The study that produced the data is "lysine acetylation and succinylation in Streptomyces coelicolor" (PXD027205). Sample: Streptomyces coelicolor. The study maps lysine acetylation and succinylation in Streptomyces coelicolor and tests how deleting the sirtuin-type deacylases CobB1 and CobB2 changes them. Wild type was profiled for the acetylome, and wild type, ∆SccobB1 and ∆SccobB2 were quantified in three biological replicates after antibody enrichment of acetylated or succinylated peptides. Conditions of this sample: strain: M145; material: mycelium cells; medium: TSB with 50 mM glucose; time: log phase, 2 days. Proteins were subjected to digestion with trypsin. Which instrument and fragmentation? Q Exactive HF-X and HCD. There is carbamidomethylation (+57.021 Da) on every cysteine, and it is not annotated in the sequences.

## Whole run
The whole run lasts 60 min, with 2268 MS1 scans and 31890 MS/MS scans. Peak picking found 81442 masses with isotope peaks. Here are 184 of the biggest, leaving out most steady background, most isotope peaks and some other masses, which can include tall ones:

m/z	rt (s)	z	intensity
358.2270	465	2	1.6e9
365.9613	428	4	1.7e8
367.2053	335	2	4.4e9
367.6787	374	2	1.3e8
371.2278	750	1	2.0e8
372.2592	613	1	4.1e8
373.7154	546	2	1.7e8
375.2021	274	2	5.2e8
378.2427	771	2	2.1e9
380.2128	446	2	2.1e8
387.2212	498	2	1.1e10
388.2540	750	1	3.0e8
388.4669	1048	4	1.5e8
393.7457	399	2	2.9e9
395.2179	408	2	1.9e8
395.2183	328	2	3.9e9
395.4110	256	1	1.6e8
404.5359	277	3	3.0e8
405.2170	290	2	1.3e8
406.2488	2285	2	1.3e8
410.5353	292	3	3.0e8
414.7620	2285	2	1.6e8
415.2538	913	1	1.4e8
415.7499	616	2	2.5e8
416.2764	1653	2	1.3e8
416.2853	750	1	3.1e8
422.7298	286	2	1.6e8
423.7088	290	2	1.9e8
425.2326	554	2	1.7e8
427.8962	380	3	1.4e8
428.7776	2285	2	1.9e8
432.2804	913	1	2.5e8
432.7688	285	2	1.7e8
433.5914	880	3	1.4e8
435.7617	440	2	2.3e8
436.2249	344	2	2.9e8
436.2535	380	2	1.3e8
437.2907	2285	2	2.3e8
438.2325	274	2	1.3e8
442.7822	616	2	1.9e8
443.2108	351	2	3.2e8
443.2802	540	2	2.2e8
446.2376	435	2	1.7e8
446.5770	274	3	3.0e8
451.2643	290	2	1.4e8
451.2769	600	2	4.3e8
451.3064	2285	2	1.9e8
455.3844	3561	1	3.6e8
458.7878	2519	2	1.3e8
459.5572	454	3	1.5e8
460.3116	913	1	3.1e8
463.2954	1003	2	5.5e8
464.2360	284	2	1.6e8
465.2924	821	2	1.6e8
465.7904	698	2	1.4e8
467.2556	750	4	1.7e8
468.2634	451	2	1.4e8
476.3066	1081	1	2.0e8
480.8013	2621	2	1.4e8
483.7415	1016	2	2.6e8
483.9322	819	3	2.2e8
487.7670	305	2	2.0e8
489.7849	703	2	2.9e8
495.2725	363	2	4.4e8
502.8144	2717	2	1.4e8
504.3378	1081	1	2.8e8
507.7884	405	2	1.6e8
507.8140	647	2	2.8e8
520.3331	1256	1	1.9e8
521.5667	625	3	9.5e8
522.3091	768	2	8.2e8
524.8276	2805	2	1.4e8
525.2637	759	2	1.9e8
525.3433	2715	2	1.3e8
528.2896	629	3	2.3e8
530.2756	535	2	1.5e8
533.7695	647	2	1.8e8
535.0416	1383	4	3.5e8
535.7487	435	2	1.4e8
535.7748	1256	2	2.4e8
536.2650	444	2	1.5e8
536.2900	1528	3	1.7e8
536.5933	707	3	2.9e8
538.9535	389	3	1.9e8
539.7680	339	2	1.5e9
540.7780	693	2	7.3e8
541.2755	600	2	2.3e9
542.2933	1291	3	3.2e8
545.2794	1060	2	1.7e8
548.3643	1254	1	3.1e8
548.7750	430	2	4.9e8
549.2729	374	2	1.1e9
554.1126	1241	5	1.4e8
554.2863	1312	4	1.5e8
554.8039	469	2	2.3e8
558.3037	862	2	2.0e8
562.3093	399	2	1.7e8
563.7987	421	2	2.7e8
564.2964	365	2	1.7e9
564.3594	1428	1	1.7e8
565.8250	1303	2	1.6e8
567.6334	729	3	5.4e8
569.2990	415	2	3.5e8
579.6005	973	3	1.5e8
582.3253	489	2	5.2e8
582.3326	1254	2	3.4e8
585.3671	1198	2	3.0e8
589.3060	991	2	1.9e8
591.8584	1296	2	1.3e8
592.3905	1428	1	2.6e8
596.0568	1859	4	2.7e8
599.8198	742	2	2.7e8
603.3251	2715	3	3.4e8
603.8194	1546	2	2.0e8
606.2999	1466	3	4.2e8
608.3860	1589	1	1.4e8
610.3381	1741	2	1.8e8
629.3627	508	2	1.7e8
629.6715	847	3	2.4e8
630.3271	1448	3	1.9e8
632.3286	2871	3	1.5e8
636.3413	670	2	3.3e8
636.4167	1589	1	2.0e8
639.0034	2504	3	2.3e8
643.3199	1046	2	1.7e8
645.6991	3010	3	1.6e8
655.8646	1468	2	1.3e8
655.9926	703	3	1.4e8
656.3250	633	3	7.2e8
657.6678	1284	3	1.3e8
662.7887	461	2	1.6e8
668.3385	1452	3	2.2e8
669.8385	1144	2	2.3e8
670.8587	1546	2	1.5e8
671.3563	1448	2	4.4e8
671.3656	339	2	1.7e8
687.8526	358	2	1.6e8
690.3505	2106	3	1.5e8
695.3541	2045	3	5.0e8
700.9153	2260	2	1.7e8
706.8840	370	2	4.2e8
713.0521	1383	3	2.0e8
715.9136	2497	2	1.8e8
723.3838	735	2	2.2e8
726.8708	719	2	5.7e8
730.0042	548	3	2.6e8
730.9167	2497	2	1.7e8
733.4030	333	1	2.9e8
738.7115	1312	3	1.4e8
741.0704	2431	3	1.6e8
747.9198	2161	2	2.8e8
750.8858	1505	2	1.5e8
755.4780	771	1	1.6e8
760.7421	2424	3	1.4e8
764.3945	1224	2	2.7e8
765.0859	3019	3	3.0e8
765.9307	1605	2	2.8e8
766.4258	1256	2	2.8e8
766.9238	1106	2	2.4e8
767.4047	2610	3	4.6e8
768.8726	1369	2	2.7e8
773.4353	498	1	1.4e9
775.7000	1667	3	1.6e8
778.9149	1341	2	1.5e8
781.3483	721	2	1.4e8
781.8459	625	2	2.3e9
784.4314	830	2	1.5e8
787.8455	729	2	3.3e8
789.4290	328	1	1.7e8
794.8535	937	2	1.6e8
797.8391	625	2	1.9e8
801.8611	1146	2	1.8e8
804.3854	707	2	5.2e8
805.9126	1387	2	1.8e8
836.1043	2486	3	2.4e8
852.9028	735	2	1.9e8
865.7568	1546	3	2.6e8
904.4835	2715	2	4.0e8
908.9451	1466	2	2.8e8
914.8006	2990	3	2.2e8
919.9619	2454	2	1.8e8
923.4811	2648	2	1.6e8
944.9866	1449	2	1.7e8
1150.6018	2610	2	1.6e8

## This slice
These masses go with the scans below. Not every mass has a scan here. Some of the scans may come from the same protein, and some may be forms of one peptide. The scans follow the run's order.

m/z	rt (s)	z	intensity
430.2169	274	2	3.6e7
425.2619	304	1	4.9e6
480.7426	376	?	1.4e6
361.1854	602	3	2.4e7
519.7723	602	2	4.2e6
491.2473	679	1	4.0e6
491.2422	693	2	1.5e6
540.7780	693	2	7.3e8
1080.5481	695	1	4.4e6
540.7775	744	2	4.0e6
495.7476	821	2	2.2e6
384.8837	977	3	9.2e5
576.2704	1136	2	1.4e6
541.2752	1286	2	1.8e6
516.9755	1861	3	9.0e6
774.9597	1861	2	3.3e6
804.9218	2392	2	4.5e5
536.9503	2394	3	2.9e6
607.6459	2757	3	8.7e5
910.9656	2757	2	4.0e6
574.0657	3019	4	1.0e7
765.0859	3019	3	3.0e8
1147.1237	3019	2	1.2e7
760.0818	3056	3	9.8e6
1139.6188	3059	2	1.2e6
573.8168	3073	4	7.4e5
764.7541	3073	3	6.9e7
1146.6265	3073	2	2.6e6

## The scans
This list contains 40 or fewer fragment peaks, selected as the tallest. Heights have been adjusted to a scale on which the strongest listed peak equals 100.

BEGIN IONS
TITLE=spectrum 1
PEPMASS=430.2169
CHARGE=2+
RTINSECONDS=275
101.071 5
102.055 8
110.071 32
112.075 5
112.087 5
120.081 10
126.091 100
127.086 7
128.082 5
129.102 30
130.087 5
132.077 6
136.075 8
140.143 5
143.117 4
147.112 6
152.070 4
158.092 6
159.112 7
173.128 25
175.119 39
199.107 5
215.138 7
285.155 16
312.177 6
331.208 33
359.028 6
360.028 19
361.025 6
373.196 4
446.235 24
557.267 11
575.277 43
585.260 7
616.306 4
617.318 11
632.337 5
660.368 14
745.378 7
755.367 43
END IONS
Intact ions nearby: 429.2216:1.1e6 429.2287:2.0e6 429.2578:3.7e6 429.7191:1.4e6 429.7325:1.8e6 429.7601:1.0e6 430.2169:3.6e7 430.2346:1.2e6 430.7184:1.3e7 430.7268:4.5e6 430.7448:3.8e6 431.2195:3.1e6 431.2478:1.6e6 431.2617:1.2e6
Ions assigned: {"imm K(ac)-NH3": 126.091, "y5": 575.277, "y1": 175.119, "y3": 331.208, "y4": 446.235, "b2": 285.155, "y5-H2O": 557.267, "imm E": 102.055, "y6": 745.378, "y1-NH3": 158.092, "imm R-NH3": 112.087, "y6²⁺": 373.196, "imm K(ac)": 143.117}
Top candidate: NK(+42.01)EDGVR
Probability correct: 95%
Alternative assignments: none found
From: Citrate synthase (citA, Q9R339)

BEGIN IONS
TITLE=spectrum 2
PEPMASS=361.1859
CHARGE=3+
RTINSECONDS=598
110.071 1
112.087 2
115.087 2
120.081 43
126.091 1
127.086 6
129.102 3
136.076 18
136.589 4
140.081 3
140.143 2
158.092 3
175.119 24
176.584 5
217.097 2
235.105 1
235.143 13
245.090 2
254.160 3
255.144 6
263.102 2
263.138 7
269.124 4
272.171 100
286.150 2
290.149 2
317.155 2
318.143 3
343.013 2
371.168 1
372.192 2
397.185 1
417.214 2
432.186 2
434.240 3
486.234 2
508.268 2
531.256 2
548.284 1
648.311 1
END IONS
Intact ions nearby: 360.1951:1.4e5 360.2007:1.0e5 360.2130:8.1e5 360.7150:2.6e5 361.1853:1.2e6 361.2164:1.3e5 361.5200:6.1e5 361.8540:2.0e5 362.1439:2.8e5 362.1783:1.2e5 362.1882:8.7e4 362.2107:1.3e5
Ions assigned: {"y2": 272.171, "imm F": 120.081, "y1": 175.119, "imm Y": 136.076, "a2": 235.143, "b2": 263.138, "y2-NH3": 255.144, "y2²⁺": 136.589, "y2-H2O": 254.160, "y1-NH3": 158.092, "FD internal": 263.102, "imm R-NH3": 112.087, "y5": 648.311, "imm K(ac)-NH3": 126.091, "FD-CO internal": 235.105}
Top candidate: VYK(+42.01)NFDPR isolated at M+1
Probability correct: 70%
Alternative assignments: none found
From: Citrate synthase (citA, Q9R339), if the peptide is right

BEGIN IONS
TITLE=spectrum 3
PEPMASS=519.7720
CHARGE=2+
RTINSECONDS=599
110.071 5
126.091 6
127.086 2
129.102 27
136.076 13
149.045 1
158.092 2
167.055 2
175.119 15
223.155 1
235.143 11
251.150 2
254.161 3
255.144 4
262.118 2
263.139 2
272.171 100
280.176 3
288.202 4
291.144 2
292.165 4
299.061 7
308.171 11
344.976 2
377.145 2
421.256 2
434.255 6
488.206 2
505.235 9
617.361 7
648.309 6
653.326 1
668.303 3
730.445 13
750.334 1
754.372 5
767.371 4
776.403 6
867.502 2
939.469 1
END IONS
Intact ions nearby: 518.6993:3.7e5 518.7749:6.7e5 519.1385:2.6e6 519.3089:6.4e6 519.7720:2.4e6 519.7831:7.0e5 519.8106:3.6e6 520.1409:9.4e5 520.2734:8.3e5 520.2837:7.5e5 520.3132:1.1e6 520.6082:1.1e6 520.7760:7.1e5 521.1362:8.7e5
Ions assigned: {"y2": 272.171, "y1": 175.119, "imm Y": 136.076, "a2": 235.143, "y5": 648.309, "y6": 776.403, "YK internal": 292.165, "y2-NH3": 255.144, "b6": 767.371, "y2-H2O": 254.161, "NFD internal": 377.145, "b2": 263.139, "NF internal": 262.118, "y1-NH3": 158.092, "y7": 939.469}
Top candidate: VYKNFDPR
Probability correct: 99%
Alternative assignments: none found
From: Citrate synthase (citA, Q9R339)

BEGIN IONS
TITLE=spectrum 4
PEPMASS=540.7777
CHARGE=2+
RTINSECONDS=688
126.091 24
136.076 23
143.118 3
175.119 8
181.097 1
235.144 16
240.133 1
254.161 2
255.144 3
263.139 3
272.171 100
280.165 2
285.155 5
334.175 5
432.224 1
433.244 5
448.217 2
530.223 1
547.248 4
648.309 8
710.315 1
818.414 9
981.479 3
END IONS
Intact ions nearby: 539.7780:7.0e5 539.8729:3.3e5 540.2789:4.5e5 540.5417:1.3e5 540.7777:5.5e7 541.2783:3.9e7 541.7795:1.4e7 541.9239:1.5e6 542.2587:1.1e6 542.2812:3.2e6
Against scan 3, this peptide measures about 42.01 Da heavier. Shared peaks include that scan's b2, y1, y2 and y5. Shifted by that mass: that scan's y6 to 818.414, y7 to 981.479.
Ions assigned: {"y2": 272.171, "imm K(ac)-NH3": 126.091, "imm Y": 136.076, "a2": 235.144, "y6": 818.414, "y1": 175.119, "y5": 648.309, "b3": 433.244, "YK(+42.01) internal": 334.175, "K(+42.01)N internal": 285.155, "K(+42.01)NFD internal": 547.248, "imm K(ac)": 143.118, "y2-NH3": 255.144, "b2": 263.139, "y7": 981.479, "y2-H2O": 254.161, "YK(+42.01)N internal": 448.217, "K(+42.01)NF internal": 432.224}
Top candidate: VYK(+42.01)NFDPR
Probability correct: 99%
Alternative assignments: none found
From: Citrate synthase (citA, Q9R339)

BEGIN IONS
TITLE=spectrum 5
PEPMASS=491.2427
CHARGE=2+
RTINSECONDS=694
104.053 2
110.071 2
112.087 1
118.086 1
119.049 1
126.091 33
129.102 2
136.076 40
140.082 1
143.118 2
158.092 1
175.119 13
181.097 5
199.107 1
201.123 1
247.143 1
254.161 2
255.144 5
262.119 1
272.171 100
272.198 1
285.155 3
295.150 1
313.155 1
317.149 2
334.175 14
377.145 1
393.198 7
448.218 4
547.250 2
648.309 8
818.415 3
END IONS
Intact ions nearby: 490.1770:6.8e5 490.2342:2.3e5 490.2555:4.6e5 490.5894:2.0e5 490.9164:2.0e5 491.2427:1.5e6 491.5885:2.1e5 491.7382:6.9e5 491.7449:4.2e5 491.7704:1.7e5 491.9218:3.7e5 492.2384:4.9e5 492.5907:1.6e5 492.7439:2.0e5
Against scan 4, the neutral mass is about 99.07 Da lighter. The two peak together, so the shorter may have broken off the longer in the ion source. The peaks in common include scan 4's y1, y2, y5 and y6. Moved by the same mass: scan 4's b3 to 334.175 (b2 here).
Ions assigned: {"y2": 272.171, "imm Y": 136.076, "imm K(ac)-NH3": 126.091, "b2": 334.175, "y1": 175.119, "y5": 648.309, "y2-NH3": 255.144, "b3": 448.218, "K(+42.01)N internal": 285.155, "y6": 818.415, "y2-H2O": 254.161, "K(+42.01)NFD internal": 547.250, "b2-NH3": 317.149, "imm K(ac)": 143.118, "NF internal": 262.119, "y1-NH3": 158.092, "imm R-NH3": 112.087, "NFD internal": 377.145}
Top candidate: YK(+42.01)NFDPR
Probability correct: 99%
Alternative assignments: none found
From: Citrate synthase (citA, Q9R339)

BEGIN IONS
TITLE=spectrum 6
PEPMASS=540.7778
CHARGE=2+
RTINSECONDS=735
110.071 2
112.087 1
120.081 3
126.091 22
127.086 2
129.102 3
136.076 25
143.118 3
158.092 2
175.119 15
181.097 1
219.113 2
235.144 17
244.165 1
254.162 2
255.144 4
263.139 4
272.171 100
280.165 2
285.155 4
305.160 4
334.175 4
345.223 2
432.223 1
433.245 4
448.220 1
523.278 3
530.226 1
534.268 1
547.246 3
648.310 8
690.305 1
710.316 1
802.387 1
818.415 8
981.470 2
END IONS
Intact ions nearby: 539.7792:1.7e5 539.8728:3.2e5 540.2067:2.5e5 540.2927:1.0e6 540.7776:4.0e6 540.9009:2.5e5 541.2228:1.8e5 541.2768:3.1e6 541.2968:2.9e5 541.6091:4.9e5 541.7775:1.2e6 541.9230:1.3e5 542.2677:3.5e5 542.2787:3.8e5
The same precursor as scan 4. The peaks in common include that scan's b2, b3, y1, y2, y5, y6 and y7.
Ions assigned: {"y2": 272.171, "imm Y": 136.076, "imm K(ac)-NH3": 126.091, "a2": 235.144, "y1": 175.119, "y5": 648.310, "y6": 818.415, "y2-NH3": 255.144, "K(+42.01)N internal": 285.155, "b3": 433.245, "YK(+42.01) internal": 334.175, "b2": 263.139, "imm K(ac)": 143.118, "K(+42.01)NFD internal": 547.246, "imm F": 120.081, "y1-NH3": 158.092, "y7": 981.470, "y2-H2O": 254.162, "YK(+42.01)N internal": 448.220, "imm R-NH3": 112.087, "K(+42.01)NF internal": 432.223, "y4": 534.268}
Top candidate: VYK(+42.01)NFDPR
Probability correct: 99%
Alternative assignments: none found
From: Citrate synthase (citA, Q9R339)

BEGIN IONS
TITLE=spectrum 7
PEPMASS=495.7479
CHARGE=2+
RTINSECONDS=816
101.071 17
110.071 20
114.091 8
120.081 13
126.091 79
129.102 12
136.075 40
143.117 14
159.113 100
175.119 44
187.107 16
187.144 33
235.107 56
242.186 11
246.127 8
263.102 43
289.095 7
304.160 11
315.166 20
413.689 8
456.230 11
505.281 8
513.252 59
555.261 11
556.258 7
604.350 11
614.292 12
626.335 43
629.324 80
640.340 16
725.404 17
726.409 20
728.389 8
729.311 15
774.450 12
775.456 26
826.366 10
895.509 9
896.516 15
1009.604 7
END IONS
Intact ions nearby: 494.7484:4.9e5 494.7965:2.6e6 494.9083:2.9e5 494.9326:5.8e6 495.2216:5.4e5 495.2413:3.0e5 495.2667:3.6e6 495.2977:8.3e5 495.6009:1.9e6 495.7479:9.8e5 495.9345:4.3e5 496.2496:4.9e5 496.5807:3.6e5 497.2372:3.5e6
Ions assigned: {"y5": 629.324, "a2": 235.107, "y1": 175.119, "b2": 263.102, "y5²⁺": 315.166, "imm F": 120.081, "y2": 304.160, "y6": 728.389}
Top candidate: DFVPVEER
Probability correct: 70%
Alternative assignments: none found
From: Citrate synthase (citA, Q9R339), if the peptide is right

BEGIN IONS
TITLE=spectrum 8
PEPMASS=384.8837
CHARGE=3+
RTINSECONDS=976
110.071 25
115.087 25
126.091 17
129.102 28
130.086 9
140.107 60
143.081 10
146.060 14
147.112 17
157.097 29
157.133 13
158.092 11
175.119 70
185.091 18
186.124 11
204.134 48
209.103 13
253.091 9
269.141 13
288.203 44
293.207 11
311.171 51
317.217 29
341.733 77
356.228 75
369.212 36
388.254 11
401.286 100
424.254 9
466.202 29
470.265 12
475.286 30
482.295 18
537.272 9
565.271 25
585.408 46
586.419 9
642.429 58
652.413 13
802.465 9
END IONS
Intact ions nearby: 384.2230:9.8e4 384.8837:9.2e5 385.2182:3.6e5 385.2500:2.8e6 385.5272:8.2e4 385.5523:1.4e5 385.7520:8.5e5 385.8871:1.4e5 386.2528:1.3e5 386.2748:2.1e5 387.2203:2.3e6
Ions assigned: {"y2": 204.134, "y5": 475.286, "y3": 317.217, "b5": 466.202, "y1-H2O": 129.102, "imm H": 110.071, "a2": 115.087, "b6": 565.271, "y1": 147.112, "y9²⁺": 470.265, "y4": 388.254, "a3": 186.124, "b2": 143.081, "y1-NH3": 130.086, "y8": 802.465}
Top candidate: AAAHDVLSALGK
Probability correct: 99%
Alternative assignments: none found
From: Citrate synthase (citA, Q9R339)

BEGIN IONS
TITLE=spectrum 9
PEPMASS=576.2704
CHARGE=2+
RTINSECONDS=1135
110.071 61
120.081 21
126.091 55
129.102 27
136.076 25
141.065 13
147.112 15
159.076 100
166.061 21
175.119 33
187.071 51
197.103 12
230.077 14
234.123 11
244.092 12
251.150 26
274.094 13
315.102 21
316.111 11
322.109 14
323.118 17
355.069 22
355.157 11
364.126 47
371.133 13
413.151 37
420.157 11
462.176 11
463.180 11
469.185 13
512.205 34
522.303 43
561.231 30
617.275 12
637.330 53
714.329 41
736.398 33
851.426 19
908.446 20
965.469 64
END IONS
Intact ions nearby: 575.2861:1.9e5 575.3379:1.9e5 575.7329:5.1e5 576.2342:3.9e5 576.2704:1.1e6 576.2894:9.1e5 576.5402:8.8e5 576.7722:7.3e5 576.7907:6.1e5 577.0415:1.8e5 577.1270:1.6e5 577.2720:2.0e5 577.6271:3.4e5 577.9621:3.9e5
Ions assigned: {"a2": 159.076, "y9": 965.469, "y5": 637.330, "b2": 187.071, "y4": 522.303, "y6": 736.398, "y1": 175.119, "imm F": 120.081, "y8": 908.446, "y7": 851.426, "GGD internal": 230.077, "b3": 244.092}
Top candidate: DAGGDVDSFIR
Probability correct: 99%
Alternative assignments: none found
From: Citrate synthase (citA, Q9R339)

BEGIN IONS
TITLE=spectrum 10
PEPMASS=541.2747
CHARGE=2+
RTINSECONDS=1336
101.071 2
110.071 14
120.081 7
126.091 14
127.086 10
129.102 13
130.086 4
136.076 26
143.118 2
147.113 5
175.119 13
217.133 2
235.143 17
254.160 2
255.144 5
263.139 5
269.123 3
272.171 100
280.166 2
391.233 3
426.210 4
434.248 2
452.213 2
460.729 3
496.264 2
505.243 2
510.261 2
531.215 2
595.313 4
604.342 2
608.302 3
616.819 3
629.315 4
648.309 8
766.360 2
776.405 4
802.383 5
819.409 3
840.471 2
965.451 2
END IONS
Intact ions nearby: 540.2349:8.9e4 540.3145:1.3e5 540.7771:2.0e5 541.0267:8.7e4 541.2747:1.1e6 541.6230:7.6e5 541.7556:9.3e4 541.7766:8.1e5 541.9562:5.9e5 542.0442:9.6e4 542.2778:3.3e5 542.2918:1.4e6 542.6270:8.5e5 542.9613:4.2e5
Relative to scan 3, this peptide measures about 43.01 Da heavier. Recurring here: that scan's b2, y1, y2 and y5. Moved by the same mass: scan 3's y6 to 819.409.
Ions assigned: {"y2": 272.171, "imm Y": 136.076, "a2": 235.143, "y1": 175.119, "y5": 648.309, "imm F": 120.081, "y6-NH3": 802.383, "b2": 263.139, "y2-NH3": 255.144, "y6": 819.409, "y2-H2O": 254.160, "y7-NH3": 965.451}
Top candidate: VYK(+43.01)NFDPR
Probability correct: 90%
Alternative assignments: none found
From: Citrate synthase (citA, Q9R339)

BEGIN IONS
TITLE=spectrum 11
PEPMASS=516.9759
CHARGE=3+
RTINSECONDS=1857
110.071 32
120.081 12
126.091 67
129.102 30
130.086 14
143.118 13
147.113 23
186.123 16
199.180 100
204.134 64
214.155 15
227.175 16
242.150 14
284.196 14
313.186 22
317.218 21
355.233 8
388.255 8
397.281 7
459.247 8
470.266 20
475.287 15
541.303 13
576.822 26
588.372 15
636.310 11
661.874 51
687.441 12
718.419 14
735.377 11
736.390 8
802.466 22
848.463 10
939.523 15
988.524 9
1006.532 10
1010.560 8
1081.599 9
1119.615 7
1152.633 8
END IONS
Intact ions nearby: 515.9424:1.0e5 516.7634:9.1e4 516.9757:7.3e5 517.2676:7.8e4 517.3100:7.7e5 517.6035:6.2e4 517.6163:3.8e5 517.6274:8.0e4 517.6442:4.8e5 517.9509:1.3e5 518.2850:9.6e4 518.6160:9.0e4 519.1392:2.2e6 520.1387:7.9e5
Compared with scan 8, the neutral mass is about 396.28 Da heavier. The peaks in common include scan 8's y1, y2, y3, y4, y5, y8 and y9²⁺.
Ions assigned: {"a2": 199.180, "imm K(ac)-NH3": 126.091, "y2": 204.134, "y13²⁺": 661.874, "imm H": 110.071, "y1-H2O": 129.102, "y12²⁺": 576.822, "y1": 147.113, "K(+42.01)AA internal": 313.186, "y8": 802.466, "y3": 317.218, "y9²⁺": 470.266, "b2": 227.175, "y2-H2O": 186.123, "y9": 939.523, "K(+42.01)A-CO internal": 214.155, "y6": 588.372, "y5": 475.287, "y1-NH3": 130.086, "y14²⁺": 718.419, "IK(+42.01) internal": 284.196, "K(+42.01)A internal": 242.150, "imm K(ac)": 143.118, "y11²⁺": 541.303, "y7": 687.441, "y11": 1081.599, "y12": 1152.633, "y10": 1010.560, "y4": 388.255, "IK(+42.01)A internal": 355.233, "b3": 397.281}
Top candidate: IIK(+42.01)AAAHDVLSALGK
Probability correct: 99%
Alternative assignments: none found
From: Citrate synthase (citA, Q9R339)

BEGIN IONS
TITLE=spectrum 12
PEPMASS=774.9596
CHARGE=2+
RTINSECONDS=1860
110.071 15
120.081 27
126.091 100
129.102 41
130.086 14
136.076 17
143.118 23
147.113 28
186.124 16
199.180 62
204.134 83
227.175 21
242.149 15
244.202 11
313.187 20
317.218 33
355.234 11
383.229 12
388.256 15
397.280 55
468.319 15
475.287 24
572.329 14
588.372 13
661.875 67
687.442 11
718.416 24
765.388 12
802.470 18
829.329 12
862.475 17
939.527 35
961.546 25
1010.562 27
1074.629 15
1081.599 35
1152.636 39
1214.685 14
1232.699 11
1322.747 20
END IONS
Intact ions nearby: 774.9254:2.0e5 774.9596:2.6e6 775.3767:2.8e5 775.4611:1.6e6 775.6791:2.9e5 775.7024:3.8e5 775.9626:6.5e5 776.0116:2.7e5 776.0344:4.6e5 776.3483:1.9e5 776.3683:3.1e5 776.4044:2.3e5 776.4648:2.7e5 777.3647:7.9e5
The same neutral mass as scan 11, in a different charge state and at about the same time. The peaks in common include scan 11's y7, y8, y9, y10, y11, y12, y13²⁺ and y14²⁺.
Ions assigned: {"imm K(ac)-NH3": 126.091, "y2": 204.134, "y13²⁺": 661.875, "a2": 199.180, "b3": 397.280, "y1-H2O": 129.102, "y12": 1152.636, "y9": 939.527, "y11": 1081.599, "y3": 317.218, "y1": 147.113, "y10": 1010.562, "b9": 961.546, "y14²⁺": 718.416, "y5": 475.287, "imm K(ac)": 143.118, "b2": 227.175, "y13": 1322.747, "K(+42.01)AA internal": 313.187, "y8": 802.470, "b8": 862.475, "y2-H2O": 186.124, "b4": 468.319, "b10": 1074.629, "imm H": 110.071, "y4": 388.256, "K(+42.01)A internal": 242.149, "b11-H2O²⁺": 572.329, "b12-H2O": 1214.685, "y1-NH3": 130.086, "y6": 588.372, "IK(+42.01)A internal": 355.234, "y7": 687.442, "b12": 1232.699}
Top candidate: IIK(+42.01)AAAHDVLSALGK
Probability correct: 99%
Alternative assignments: none found
From: Citrate synthase (citA, Q9R339)

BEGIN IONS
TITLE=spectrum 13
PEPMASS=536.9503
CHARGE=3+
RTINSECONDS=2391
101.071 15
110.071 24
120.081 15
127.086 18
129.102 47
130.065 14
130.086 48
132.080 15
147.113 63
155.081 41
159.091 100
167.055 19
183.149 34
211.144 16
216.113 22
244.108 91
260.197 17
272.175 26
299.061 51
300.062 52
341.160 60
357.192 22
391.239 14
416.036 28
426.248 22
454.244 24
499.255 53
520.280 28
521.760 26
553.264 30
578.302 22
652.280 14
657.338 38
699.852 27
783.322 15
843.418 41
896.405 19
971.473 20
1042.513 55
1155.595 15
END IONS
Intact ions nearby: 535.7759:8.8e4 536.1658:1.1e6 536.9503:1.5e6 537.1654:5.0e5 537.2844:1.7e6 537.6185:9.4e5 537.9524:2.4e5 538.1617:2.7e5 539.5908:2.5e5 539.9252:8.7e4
Ions assigned: {"imm W": 159.091, "GW internal": 244.108, "y1": 147.113, "PGW internal": 341.160, "y8": 1042.513, "y12³⁺": 499.255, "y1-NH3": 130.086, "y1-H2O": 129.102, "PG internal": 155.081, "y6": 843.418, "y5": 657.338, "a2": 183.149, "y4": 520.280, "y11²⁺": 699.852, "y8²⁺": 521.760, "imm H": 110.071, "b4": 454.244, "y9²⁺": 578.302, "GW-CO internal": 216.113, "a4": 426.248, "GWI internal": 357.192, "y7": 971.473, "PG-CO internal": 127.086, "y2": 260.197, "b2": 211.144, "imm Q": 101.071, "y9": 1155.595, "y3": 391.239}
Top candidate: LPGWIAQWHEMIK
Probability correct: 99%
Alternative assignments: none found
From: Citrate synthase (citA, Q9R339)

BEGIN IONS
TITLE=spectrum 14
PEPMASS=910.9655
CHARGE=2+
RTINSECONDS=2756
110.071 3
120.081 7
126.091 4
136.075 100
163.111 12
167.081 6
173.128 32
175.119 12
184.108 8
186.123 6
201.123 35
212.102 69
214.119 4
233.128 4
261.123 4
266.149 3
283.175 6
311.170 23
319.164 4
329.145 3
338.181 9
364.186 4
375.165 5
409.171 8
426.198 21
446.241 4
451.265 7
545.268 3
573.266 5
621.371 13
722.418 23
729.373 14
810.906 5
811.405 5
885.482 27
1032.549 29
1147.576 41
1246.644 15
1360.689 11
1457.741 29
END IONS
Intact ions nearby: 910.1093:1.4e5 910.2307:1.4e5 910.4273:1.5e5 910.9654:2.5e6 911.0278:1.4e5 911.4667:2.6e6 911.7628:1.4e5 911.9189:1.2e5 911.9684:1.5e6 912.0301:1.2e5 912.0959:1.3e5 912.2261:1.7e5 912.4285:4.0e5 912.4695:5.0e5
Ions assigned: {"imm Y": 136.075, "PN internal": 212.102, "y9": 1147.576, "b2": 201.123, "a2": 173.128, "y12": 1457.741, "y8": 1032.549, "y7": 885.482, "PNV internal": 311.170, "y6": 722.418, "PNVD internal": 426.198, "y10": 1246.644, "y12²⁺": 729.373, "y5": 621.371, "y1": 175.119, "y11": 1360.689, "y2": 338.181, "PN-CO internal": 184.108, "y3": 451.265, "imm F": 120.081, "NV-CO internal": 186.123, "YPN internal": 375.165, "y13²⁺ 13C": 811.405, "PNVDF internal": 573.266, "y13²⁺": 810.906, "YP internal": 261.123, "YP-CO internal": 233.128, "b3": 364.186, "NV internal": 214.119, "NVD internal": 329.145}
Top candidate: SLYPNVDFYTGLIYR
Probability correct: 99%
Alternative assignments: none found
From: Citrate synthase (citA, Q9R339)

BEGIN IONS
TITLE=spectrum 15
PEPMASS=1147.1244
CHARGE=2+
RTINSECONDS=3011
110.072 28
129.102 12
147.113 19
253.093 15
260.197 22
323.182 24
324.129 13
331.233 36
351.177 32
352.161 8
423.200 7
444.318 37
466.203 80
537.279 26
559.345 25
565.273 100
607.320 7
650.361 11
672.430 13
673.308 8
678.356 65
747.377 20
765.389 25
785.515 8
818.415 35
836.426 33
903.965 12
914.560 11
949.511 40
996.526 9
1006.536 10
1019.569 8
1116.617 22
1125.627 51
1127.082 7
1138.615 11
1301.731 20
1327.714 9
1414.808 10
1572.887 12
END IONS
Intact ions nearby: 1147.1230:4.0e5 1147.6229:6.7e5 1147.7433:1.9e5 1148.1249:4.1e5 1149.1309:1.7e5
Compared with scan 8, the neutral mass is about 1140.60 Da heavier. Recurring here: scan 8's b5, b6 and y1.
Ions assigned: {"b6": 565.273, "b5": 466.203, "b7": 678.356, "b10": 949.511, "y4": 444.318, "y3": 331.233, "b9-H2O": 818.415, "b9": 836.426, "b4": 351.177, "imm H": 110.072, "a6": 537.279, "y5": 559.345, "b8": 765.389, "a4": 323.182, "y10": 1116.617, "y2": 260.197, "b8-H2O": 747.377, "y1": 147.113, "HD internal": 253.093, "AHD internal": 324.129, "y6": 672.430, "y1-H2O": 129.102, "a7": 650.361, "y8": 914.560, "parent-NH3²⁺": 1138.615, "b11": 1006.536, "y12-NH3": 1327.714, "HDV internal": 352.161, "y7": 785.515, "AHDV internal": 423.200}
Top candidate: AAAHDVLSALGK(+43.01)SDELLDIALK
Probability correct: 90%
Alternative assignments: none found
From: Citrate synthase (citA, Q9R339)

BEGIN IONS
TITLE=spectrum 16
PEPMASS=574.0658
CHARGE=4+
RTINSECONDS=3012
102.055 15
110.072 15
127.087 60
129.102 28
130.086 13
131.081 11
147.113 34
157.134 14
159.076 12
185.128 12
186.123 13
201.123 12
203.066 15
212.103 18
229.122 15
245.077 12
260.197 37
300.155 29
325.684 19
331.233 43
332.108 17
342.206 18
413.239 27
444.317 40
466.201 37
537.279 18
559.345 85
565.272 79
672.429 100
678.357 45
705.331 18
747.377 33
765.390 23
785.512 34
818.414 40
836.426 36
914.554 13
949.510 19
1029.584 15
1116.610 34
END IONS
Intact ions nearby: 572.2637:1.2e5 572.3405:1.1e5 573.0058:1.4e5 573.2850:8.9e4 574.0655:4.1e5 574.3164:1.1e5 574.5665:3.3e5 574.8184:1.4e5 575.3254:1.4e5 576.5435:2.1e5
Ions assigned: {"y6": 672.429, "y5": 559.345, "b6": 565.272, "b7": 678.357, "y3": 331.233, "y4": 444.317, "b9-H2O": 818.414, "y2": 260.197, "b5": 466.201, "b9": 836.426, "y7": 785.512, "y1": 147.113, "y10": 1116.610, "b8-H2O": 747.377, "DIA internal": 300.155, "y1-H2O": 129.102, "LDIA internal": 413.239, "b8": 765.390, "b10": 949.510, "a6": 537.279, "SDE internal": 332.108, "SD internal": 203.066, "y9": 1029.584, "imm H": 110.072, "imm E": 102.055, "AL-CO internal": 157.134, "a3": 186.123, "y1-NH3": 130.086, "y8": 914.554, "DE internal": 245.077, "LS internal": 201.123, "AL internal": 185.128, "SA internal": 159.076, "SA-CO internal": 131.081}
Top candidate: AAAHDVLSALGK(+42.01)SDELLDIALK isolated at M+1
Probability correct: 99%
Alternative assignments: none found
From: Citrate synthase (citA, Q9R339)

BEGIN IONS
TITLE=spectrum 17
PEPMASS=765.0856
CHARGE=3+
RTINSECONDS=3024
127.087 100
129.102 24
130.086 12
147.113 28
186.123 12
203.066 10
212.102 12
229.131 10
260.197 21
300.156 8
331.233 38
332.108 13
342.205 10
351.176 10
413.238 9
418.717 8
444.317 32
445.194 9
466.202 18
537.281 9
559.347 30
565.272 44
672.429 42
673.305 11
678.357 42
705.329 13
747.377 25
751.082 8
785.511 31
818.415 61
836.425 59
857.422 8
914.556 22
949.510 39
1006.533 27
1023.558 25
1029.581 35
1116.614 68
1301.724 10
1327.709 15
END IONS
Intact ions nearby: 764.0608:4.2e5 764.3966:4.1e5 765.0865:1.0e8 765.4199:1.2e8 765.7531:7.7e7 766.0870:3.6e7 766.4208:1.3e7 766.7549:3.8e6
Ions assigned: {"y10": 1116.614, "b9-H2O": 818.415, "b9": 836.425, "b6": 565.272, "y6": 672.429, "b7": 678.357, "b10": 949.510, "y3": 331.233, "y9": 1029.581, "y4": 444.317, "y7": 785.511, "y5": 559.347, "y1": 147.113, "b11": 1006.533, "b8-H2O": 747.377, "y1-H2O": 129.102, "y8": 914.556, "y2": 260.197, "b5": 466.202, "SDE internal": 332.108, "a3": 186.123, "y1-NH3": 130.086, "SD internal": 203.066, "b4": 351.176, "LLD internal": 342.205, "LDIA internal": 413.238, "a6": 537.281, "SDEL internal": 445.194, "b9²⁺": 418.717, "DIA internal": 300.156}
Top candidate: AAAHDVLSALGK(+42.01)SDELLDIALK isolated at M+1
Probability correct: 99%
Alternative assignments: none found
From: Citrate synthase (citA, Q9R339)

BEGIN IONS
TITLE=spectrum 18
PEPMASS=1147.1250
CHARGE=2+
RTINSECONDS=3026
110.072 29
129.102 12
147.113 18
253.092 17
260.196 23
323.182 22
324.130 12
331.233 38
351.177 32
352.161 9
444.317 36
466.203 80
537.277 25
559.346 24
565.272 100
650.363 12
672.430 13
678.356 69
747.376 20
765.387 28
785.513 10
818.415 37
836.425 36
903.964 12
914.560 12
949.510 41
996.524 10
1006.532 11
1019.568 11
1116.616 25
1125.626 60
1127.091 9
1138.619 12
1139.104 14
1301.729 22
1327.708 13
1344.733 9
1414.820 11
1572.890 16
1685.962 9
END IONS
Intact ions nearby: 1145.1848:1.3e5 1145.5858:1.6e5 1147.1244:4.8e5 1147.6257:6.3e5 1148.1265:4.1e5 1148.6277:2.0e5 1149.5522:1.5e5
Same precursor as scan 15 and at about the same time. Shared peaks include that scan's y2, y3, y4, y5, y6, y7, y8 and y10.
Ions assigned: {"b6": 565.272, "b5": 466.203, "b7": 678.356, "b10": 949.510, "y3": 331.233, "b9-H2O": 818.415, "b9": 836.425, "y4": 444.317, "b4": 351.177, "imm H": 110.072, "b8": 765.387, "y10": 1116.616, "a6": 537.277, "y5": 559.346, "y2": 260.196, "a4": 323.182, "b8-H2O": 747.376, "y1": 147.113, "HD internal": 253.092, "y6": 672.430, "y12-NH3": 1327.708, "AHD internal": 324.130, "parent-NH3²⁺": 1138.619, "y8": 914.560, "a7": 650.363, "y1-H2O": 129.102, "b11": 1006.532, "y7": 785.513, "y12": 1344.733, "HDV internal": 352.161}
Top candidate: AAAHDVLSALGK(+43.01)SDELLDIALK
Probability correct: 90%
Alternative assignments: none found
From: Citrate synthase (citA, Q9R339)

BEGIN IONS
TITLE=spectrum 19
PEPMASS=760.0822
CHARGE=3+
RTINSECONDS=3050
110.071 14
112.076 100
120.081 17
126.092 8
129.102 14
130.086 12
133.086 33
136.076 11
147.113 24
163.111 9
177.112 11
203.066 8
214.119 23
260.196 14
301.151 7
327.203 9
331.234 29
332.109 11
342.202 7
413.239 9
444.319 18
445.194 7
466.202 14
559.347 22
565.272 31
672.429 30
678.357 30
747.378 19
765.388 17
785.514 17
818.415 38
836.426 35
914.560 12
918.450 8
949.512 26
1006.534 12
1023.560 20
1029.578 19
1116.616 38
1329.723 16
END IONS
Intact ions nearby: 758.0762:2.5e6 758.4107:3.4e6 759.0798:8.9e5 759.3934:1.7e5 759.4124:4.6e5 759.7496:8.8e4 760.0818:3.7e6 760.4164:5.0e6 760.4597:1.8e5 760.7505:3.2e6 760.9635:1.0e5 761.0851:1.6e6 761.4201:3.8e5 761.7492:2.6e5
Relative to scan 15, this peptide measures about 15.01 Da lighter. The peaks in common include scan 15's y2, y3, y4, y5, y6, y7, y8 and y10.
Ions assigned: {"b9-H2O": 818.415, "y10": 1116.616, "b9": 836.426, "b6": 565.272, "b7": 678.357, "y6": 672.429, "y3": 331.234, "b10": 949.512, "y1": 147.113, "b3": 214.119, "y5": 559.347, "y9": 1029.578, "y4": 444.319, "b8": 765.388, "y7": 785.514, "y12": 1329.723, "y2": 260.196, "imm H": 110.071, "b5": 466.202, "y1-H2O": 129.102, "y1-NH3": 130.086, "y8": 914.560, "b11": 1006.534, "SDE internal": 332.109, "LGK(+27.99) internal": 327.203, "LDIA internal": 413.239, "SD internal": 203.066, "SDEL internal": 445.194, "GK(+27.99)S internal": 301.151, "LLD internal": 342.202}
Top candidate: AAAHDVLSALGK(+27.99)SDELLDIALK
Probability correct: 90%
Alternative assignments: none found
From: Citrate synthase (citA, Q9R339)

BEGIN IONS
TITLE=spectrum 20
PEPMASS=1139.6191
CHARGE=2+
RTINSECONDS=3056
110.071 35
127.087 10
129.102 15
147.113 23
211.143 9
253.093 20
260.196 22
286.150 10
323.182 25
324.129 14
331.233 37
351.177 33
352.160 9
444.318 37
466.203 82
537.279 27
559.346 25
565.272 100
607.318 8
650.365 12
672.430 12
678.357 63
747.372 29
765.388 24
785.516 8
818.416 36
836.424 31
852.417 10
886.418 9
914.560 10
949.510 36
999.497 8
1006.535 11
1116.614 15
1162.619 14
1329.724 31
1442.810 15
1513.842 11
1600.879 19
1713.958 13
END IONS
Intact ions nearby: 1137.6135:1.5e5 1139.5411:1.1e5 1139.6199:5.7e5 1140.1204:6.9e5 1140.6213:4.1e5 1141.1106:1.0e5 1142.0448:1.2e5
Same neutral mass as scan 19, at another charge and at about the same time. Recurring here: that scan's y3, y4, y5, y6, y7, y8, y10 and y12.
Ions assigned: {"b6": 565.272, "b5": 466.203, "b7": 678.357, "y3": 331.233, "y4": 444.318, "b9-H2O": 818.416, "b10": 949.510, "imm H": 110.071, "b4": 351.177, "y12": 1329.724, "b9": 836.424, "a6": 537.279, "y5": 559.346, "a4": 323.182, "b8": 765.388, "y1": 147.113, "y2": 260.196, "HD internal": 253.093, "y15": 1600.879, "y1-H2O": 129.102, "y13": 1442.810, "y10": 1116.614, "AHD internal": 324.129, "b12": 1162.619, "y16": 1713.958, "y6": 672.430, "a7": 650.365, "y14": 1513.842, "b11": 1006.535, "y8": 914.560, "HDV internal": 352.160, "y7": 785.516}
Top candidate: AAAHDVLSALGK(+27.99)SDELLDIALK
Probability correct: 90%
Alternative assignments: none found
From: Citrate synthase (citA, Q9R339)

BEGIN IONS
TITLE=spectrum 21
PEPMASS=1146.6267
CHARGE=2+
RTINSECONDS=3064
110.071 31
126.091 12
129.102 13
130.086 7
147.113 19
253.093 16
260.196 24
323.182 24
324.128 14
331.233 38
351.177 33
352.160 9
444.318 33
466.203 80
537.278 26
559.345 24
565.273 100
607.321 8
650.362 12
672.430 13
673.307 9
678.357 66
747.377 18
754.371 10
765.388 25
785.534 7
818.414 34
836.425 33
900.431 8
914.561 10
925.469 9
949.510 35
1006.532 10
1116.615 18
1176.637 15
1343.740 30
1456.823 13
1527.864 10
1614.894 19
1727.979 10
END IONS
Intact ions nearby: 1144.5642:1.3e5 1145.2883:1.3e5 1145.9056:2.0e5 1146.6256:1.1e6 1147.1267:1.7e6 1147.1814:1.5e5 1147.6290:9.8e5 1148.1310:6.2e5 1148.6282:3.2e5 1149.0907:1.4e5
Relative to scan 15, the neutral mass is about 1.00 Da lighter. The peaks in common include that scan's y1, y2, y3, y4, y5, y6, y8 and y10.
Ions assigned: {"b6": 565.273, "b5": 466.203, "b7": 678.357, "y3": 331.233, "b10": 949.510, "b9-H2O": 818.414, "y4": 444.318, "b4": 351.177, "b9": 836.425, "imm H": 110.071, "y12": 1343.740, "a6": 537.278, "b8": 765.388, "a4": 323.182, "y2": 260.196, "y5": 559.345, "y1": 147.113, "y15": 1614.894, "y10": 1116.615, "b8-H2O": 747.377, "HD internal": 253.093, "b12": 1176.637, "AHD internal": 324.128, "y13": 1456.823, "y6": 672.430, "y1-H2O": 129.102, "imm K(ac)-NH3": 126.091, "a7": 650.362, "y16": 1727.979, "b15²⁺": 754.371, "y8": 914.561, "y14": 1527.864, "b11": 1006.532, "HDV internal": 352.160, "y1-NH3": 130.086}
Top candidate: AAAHDVLSALGK(+42.01)SDELLDIALK
Probability correct: 99%
Alternative assignments: none found
From: Citrate synthase (citA, Q9R339)

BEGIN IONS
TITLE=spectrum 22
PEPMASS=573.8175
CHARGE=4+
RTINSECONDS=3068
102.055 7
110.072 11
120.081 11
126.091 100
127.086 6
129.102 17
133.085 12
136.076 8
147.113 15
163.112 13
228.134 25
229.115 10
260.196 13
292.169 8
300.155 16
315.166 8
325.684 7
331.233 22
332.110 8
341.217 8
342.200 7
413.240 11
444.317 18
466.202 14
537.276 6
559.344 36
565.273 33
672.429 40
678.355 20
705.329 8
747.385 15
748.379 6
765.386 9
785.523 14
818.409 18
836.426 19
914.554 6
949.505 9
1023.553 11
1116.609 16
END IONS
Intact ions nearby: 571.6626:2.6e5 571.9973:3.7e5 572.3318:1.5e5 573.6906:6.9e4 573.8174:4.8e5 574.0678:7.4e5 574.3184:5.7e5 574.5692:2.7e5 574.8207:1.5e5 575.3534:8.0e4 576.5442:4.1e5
The same neutral mass as scan 21, at another charge and at about the same time. Shared peaks include that scan's y1, y2, y3, y4, y5, y6, y8 and y10.
Ions assigned: {"imm K(ac)-NH3": 126.091, "y6": 672.429, "y5": 559.344, "b6": 565.273, "GK(+42.01) internal": 228.134, "y3": 331.233, "b7": 678.355, "b9": 836.426, "y4": 444.317, "b9-H2O": 818.409, "y1-H2O": 129.102, "y10": 1116.609, "DIA internal": 300.155, "y1": 147.113, "b8-H2O": 747.385, "y7": 785.523, "b5": 466.202, "y2": 260.196, "imm H": 110.072, "LDIA internal": 413.240, "b8": 765.386, "b10": 949.505, "SDE internal": 332.110, "GK(+42.01)S internal": 315.166, "LGK(+42.01) internal": 341.217, "imm E": 102.055, "LLD internal": 342.200, "y8": 914.554, "a6": 537.276}
Top candidate: AAAHDVLSALGK(+42.01)SDELLDIALK
Probability correct: 99%
Alternative assignments: none found
From: Citrate synthase (citA, Q9R339)

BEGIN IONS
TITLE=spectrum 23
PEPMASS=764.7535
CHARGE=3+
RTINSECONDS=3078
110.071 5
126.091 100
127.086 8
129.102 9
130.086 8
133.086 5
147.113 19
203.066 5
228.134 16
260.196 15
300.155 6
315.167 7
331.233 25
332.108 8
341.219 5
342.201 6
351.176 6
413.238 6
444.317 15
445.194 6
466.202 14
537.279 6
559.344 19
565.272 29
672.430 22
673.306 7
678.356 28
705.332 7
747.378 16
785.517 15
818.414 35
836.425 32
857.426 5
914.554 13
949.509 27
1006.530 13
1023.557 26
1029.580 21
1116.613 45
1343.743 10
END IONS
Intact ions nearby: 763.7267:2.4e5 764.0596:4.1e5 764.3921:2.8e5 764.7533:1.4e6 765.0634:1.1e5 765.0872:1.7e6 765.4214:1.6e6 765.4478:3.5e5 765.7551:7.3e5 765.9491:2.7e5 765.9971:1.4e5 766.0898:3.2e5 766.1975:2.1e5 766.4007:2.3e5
Same neutral mass as scan 21, at another charge and at about the same time. Shared peaks include scan 21's y2, y3, y4, y5, y6, y8, y10 and y12.
Ions assigned: {"imm K(ac)-NH3": 126.091, "y10": 1116.613, "b9-H2O": 818.414, "b9": 836.425, "b6": 565.272, "b7": 678.356, "b10": 949.509, "y3": 331.233, "y6": 672.430, "y9": 1029.580, "y5": 559.344, "y1": 147.113, "b8-H2O": 747.378, "GK(+42.01) internal": 228.134, "y4": 444.317, "y7": 785.517, "y2": 260.196, "b5": 466.202, "b11": 1006.530, "y8": 914.554, "y12": 1343.743, "y1-H2O": 129.102, "SDE internal": 332.108, "y1-NH3": 130.086, "GK(+42.01)S internal": 315.167, "LDIA internal": 413.238, "a6": 537.279, "b4": 351.176, "DIA internal": 300.155, "SDEL internal": 445.194, "LLD internal": 342.201, "LGK(+42.01) internal": 341.219, "SD internal": 203.066, "imm H": 110.071}
Top candidate: AAAHDVLSALGK(+42.01)SDELLDIALK
Probability correct: 99%
Alternative assignments: none found
From: Citrate synthase (citA, Q9R339)

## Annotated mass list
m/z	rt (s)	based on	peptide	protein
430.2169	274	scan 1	NK(+42.01)EDGVR	citA
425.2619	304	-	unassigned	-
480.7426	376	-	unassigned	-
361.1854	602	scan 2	VYK(+42.01)NFDPR isolated at M+1 (uncertain)	citA, if the peptide is right
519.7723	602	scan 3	VYKNFDPR	citA
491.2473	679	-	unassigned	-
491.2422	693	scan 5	YK(+42.01)NFDPR	citA
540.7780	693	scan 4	VYK(+42.01)NFDPR	citA
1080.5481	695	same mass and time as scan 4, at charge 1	VYK(+42.01)NFDPR	citA
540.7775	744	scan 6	VYK(+42.01)NFDPR	citA
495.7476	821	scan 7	DFVPVEER (uncertain)	citA, if the peptide is right
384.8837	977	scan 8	AAAHDVLSALGK	citA
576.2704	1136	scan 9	DAGGDVDSFIR	citA
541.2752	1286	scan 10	VYK(+43.01)NFDPR	citA
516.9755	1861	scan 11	IIK(+42.01)AAAHDVLSALGK	citA
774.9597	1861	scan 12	IIK(+42.01)AAAHDVLSALGK	citA
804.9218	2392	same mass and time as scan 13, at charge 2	LPGWIAQWHEMIK	citA
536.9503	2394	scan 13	LPGWIAQWHEMIK	citA
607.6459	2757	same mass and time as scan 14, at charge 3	SLYPNVDFYTGLIYR	citA
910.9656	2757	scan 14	SLYPNVDFYTGLIYR	citA
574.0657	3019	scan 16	AAAHDVLSALGK(+42.01)SDELLDIALK isolated at M+1	citA
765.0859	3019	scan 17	AAAHDVLSALGK(+42.01)SDELLDIALK isolated at M+1	citA
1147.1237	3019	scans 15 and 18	AAAHDVLSALGK(+43.01)SDELLDIALK	citA
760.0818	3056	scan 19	AAAHDVLSALGK(+27.99)SDELLDIALK	citA
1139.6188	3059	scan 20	AAAHDVLSALGK(+27.99)SDELLDIALK	citA
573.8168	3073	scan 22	AAAHDVLSALGK(+42.01)SDELLDIALK	citA
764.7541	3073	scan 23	AAAHDVLSALGK(+42.01)SDELLDIALK	citA
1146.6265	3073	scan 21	AAAHDVLSALGK(+42.01)SDELLDIALK	citA

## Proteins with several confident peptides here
- Scans 1, 3, 4, 5, 6, 8, 9, 10, 11, 12, 13, 14, 15, 16, 17, 18, 19, 20, 21, 22 and 23: 9 peptides of Citrate synthase (citA, Q9R339). These scans cover residues 281-291, 295-301, 309-316, 319-343, 358-372 and 390-402 of its 429 residues. Scans 2 and 7 may belong here too.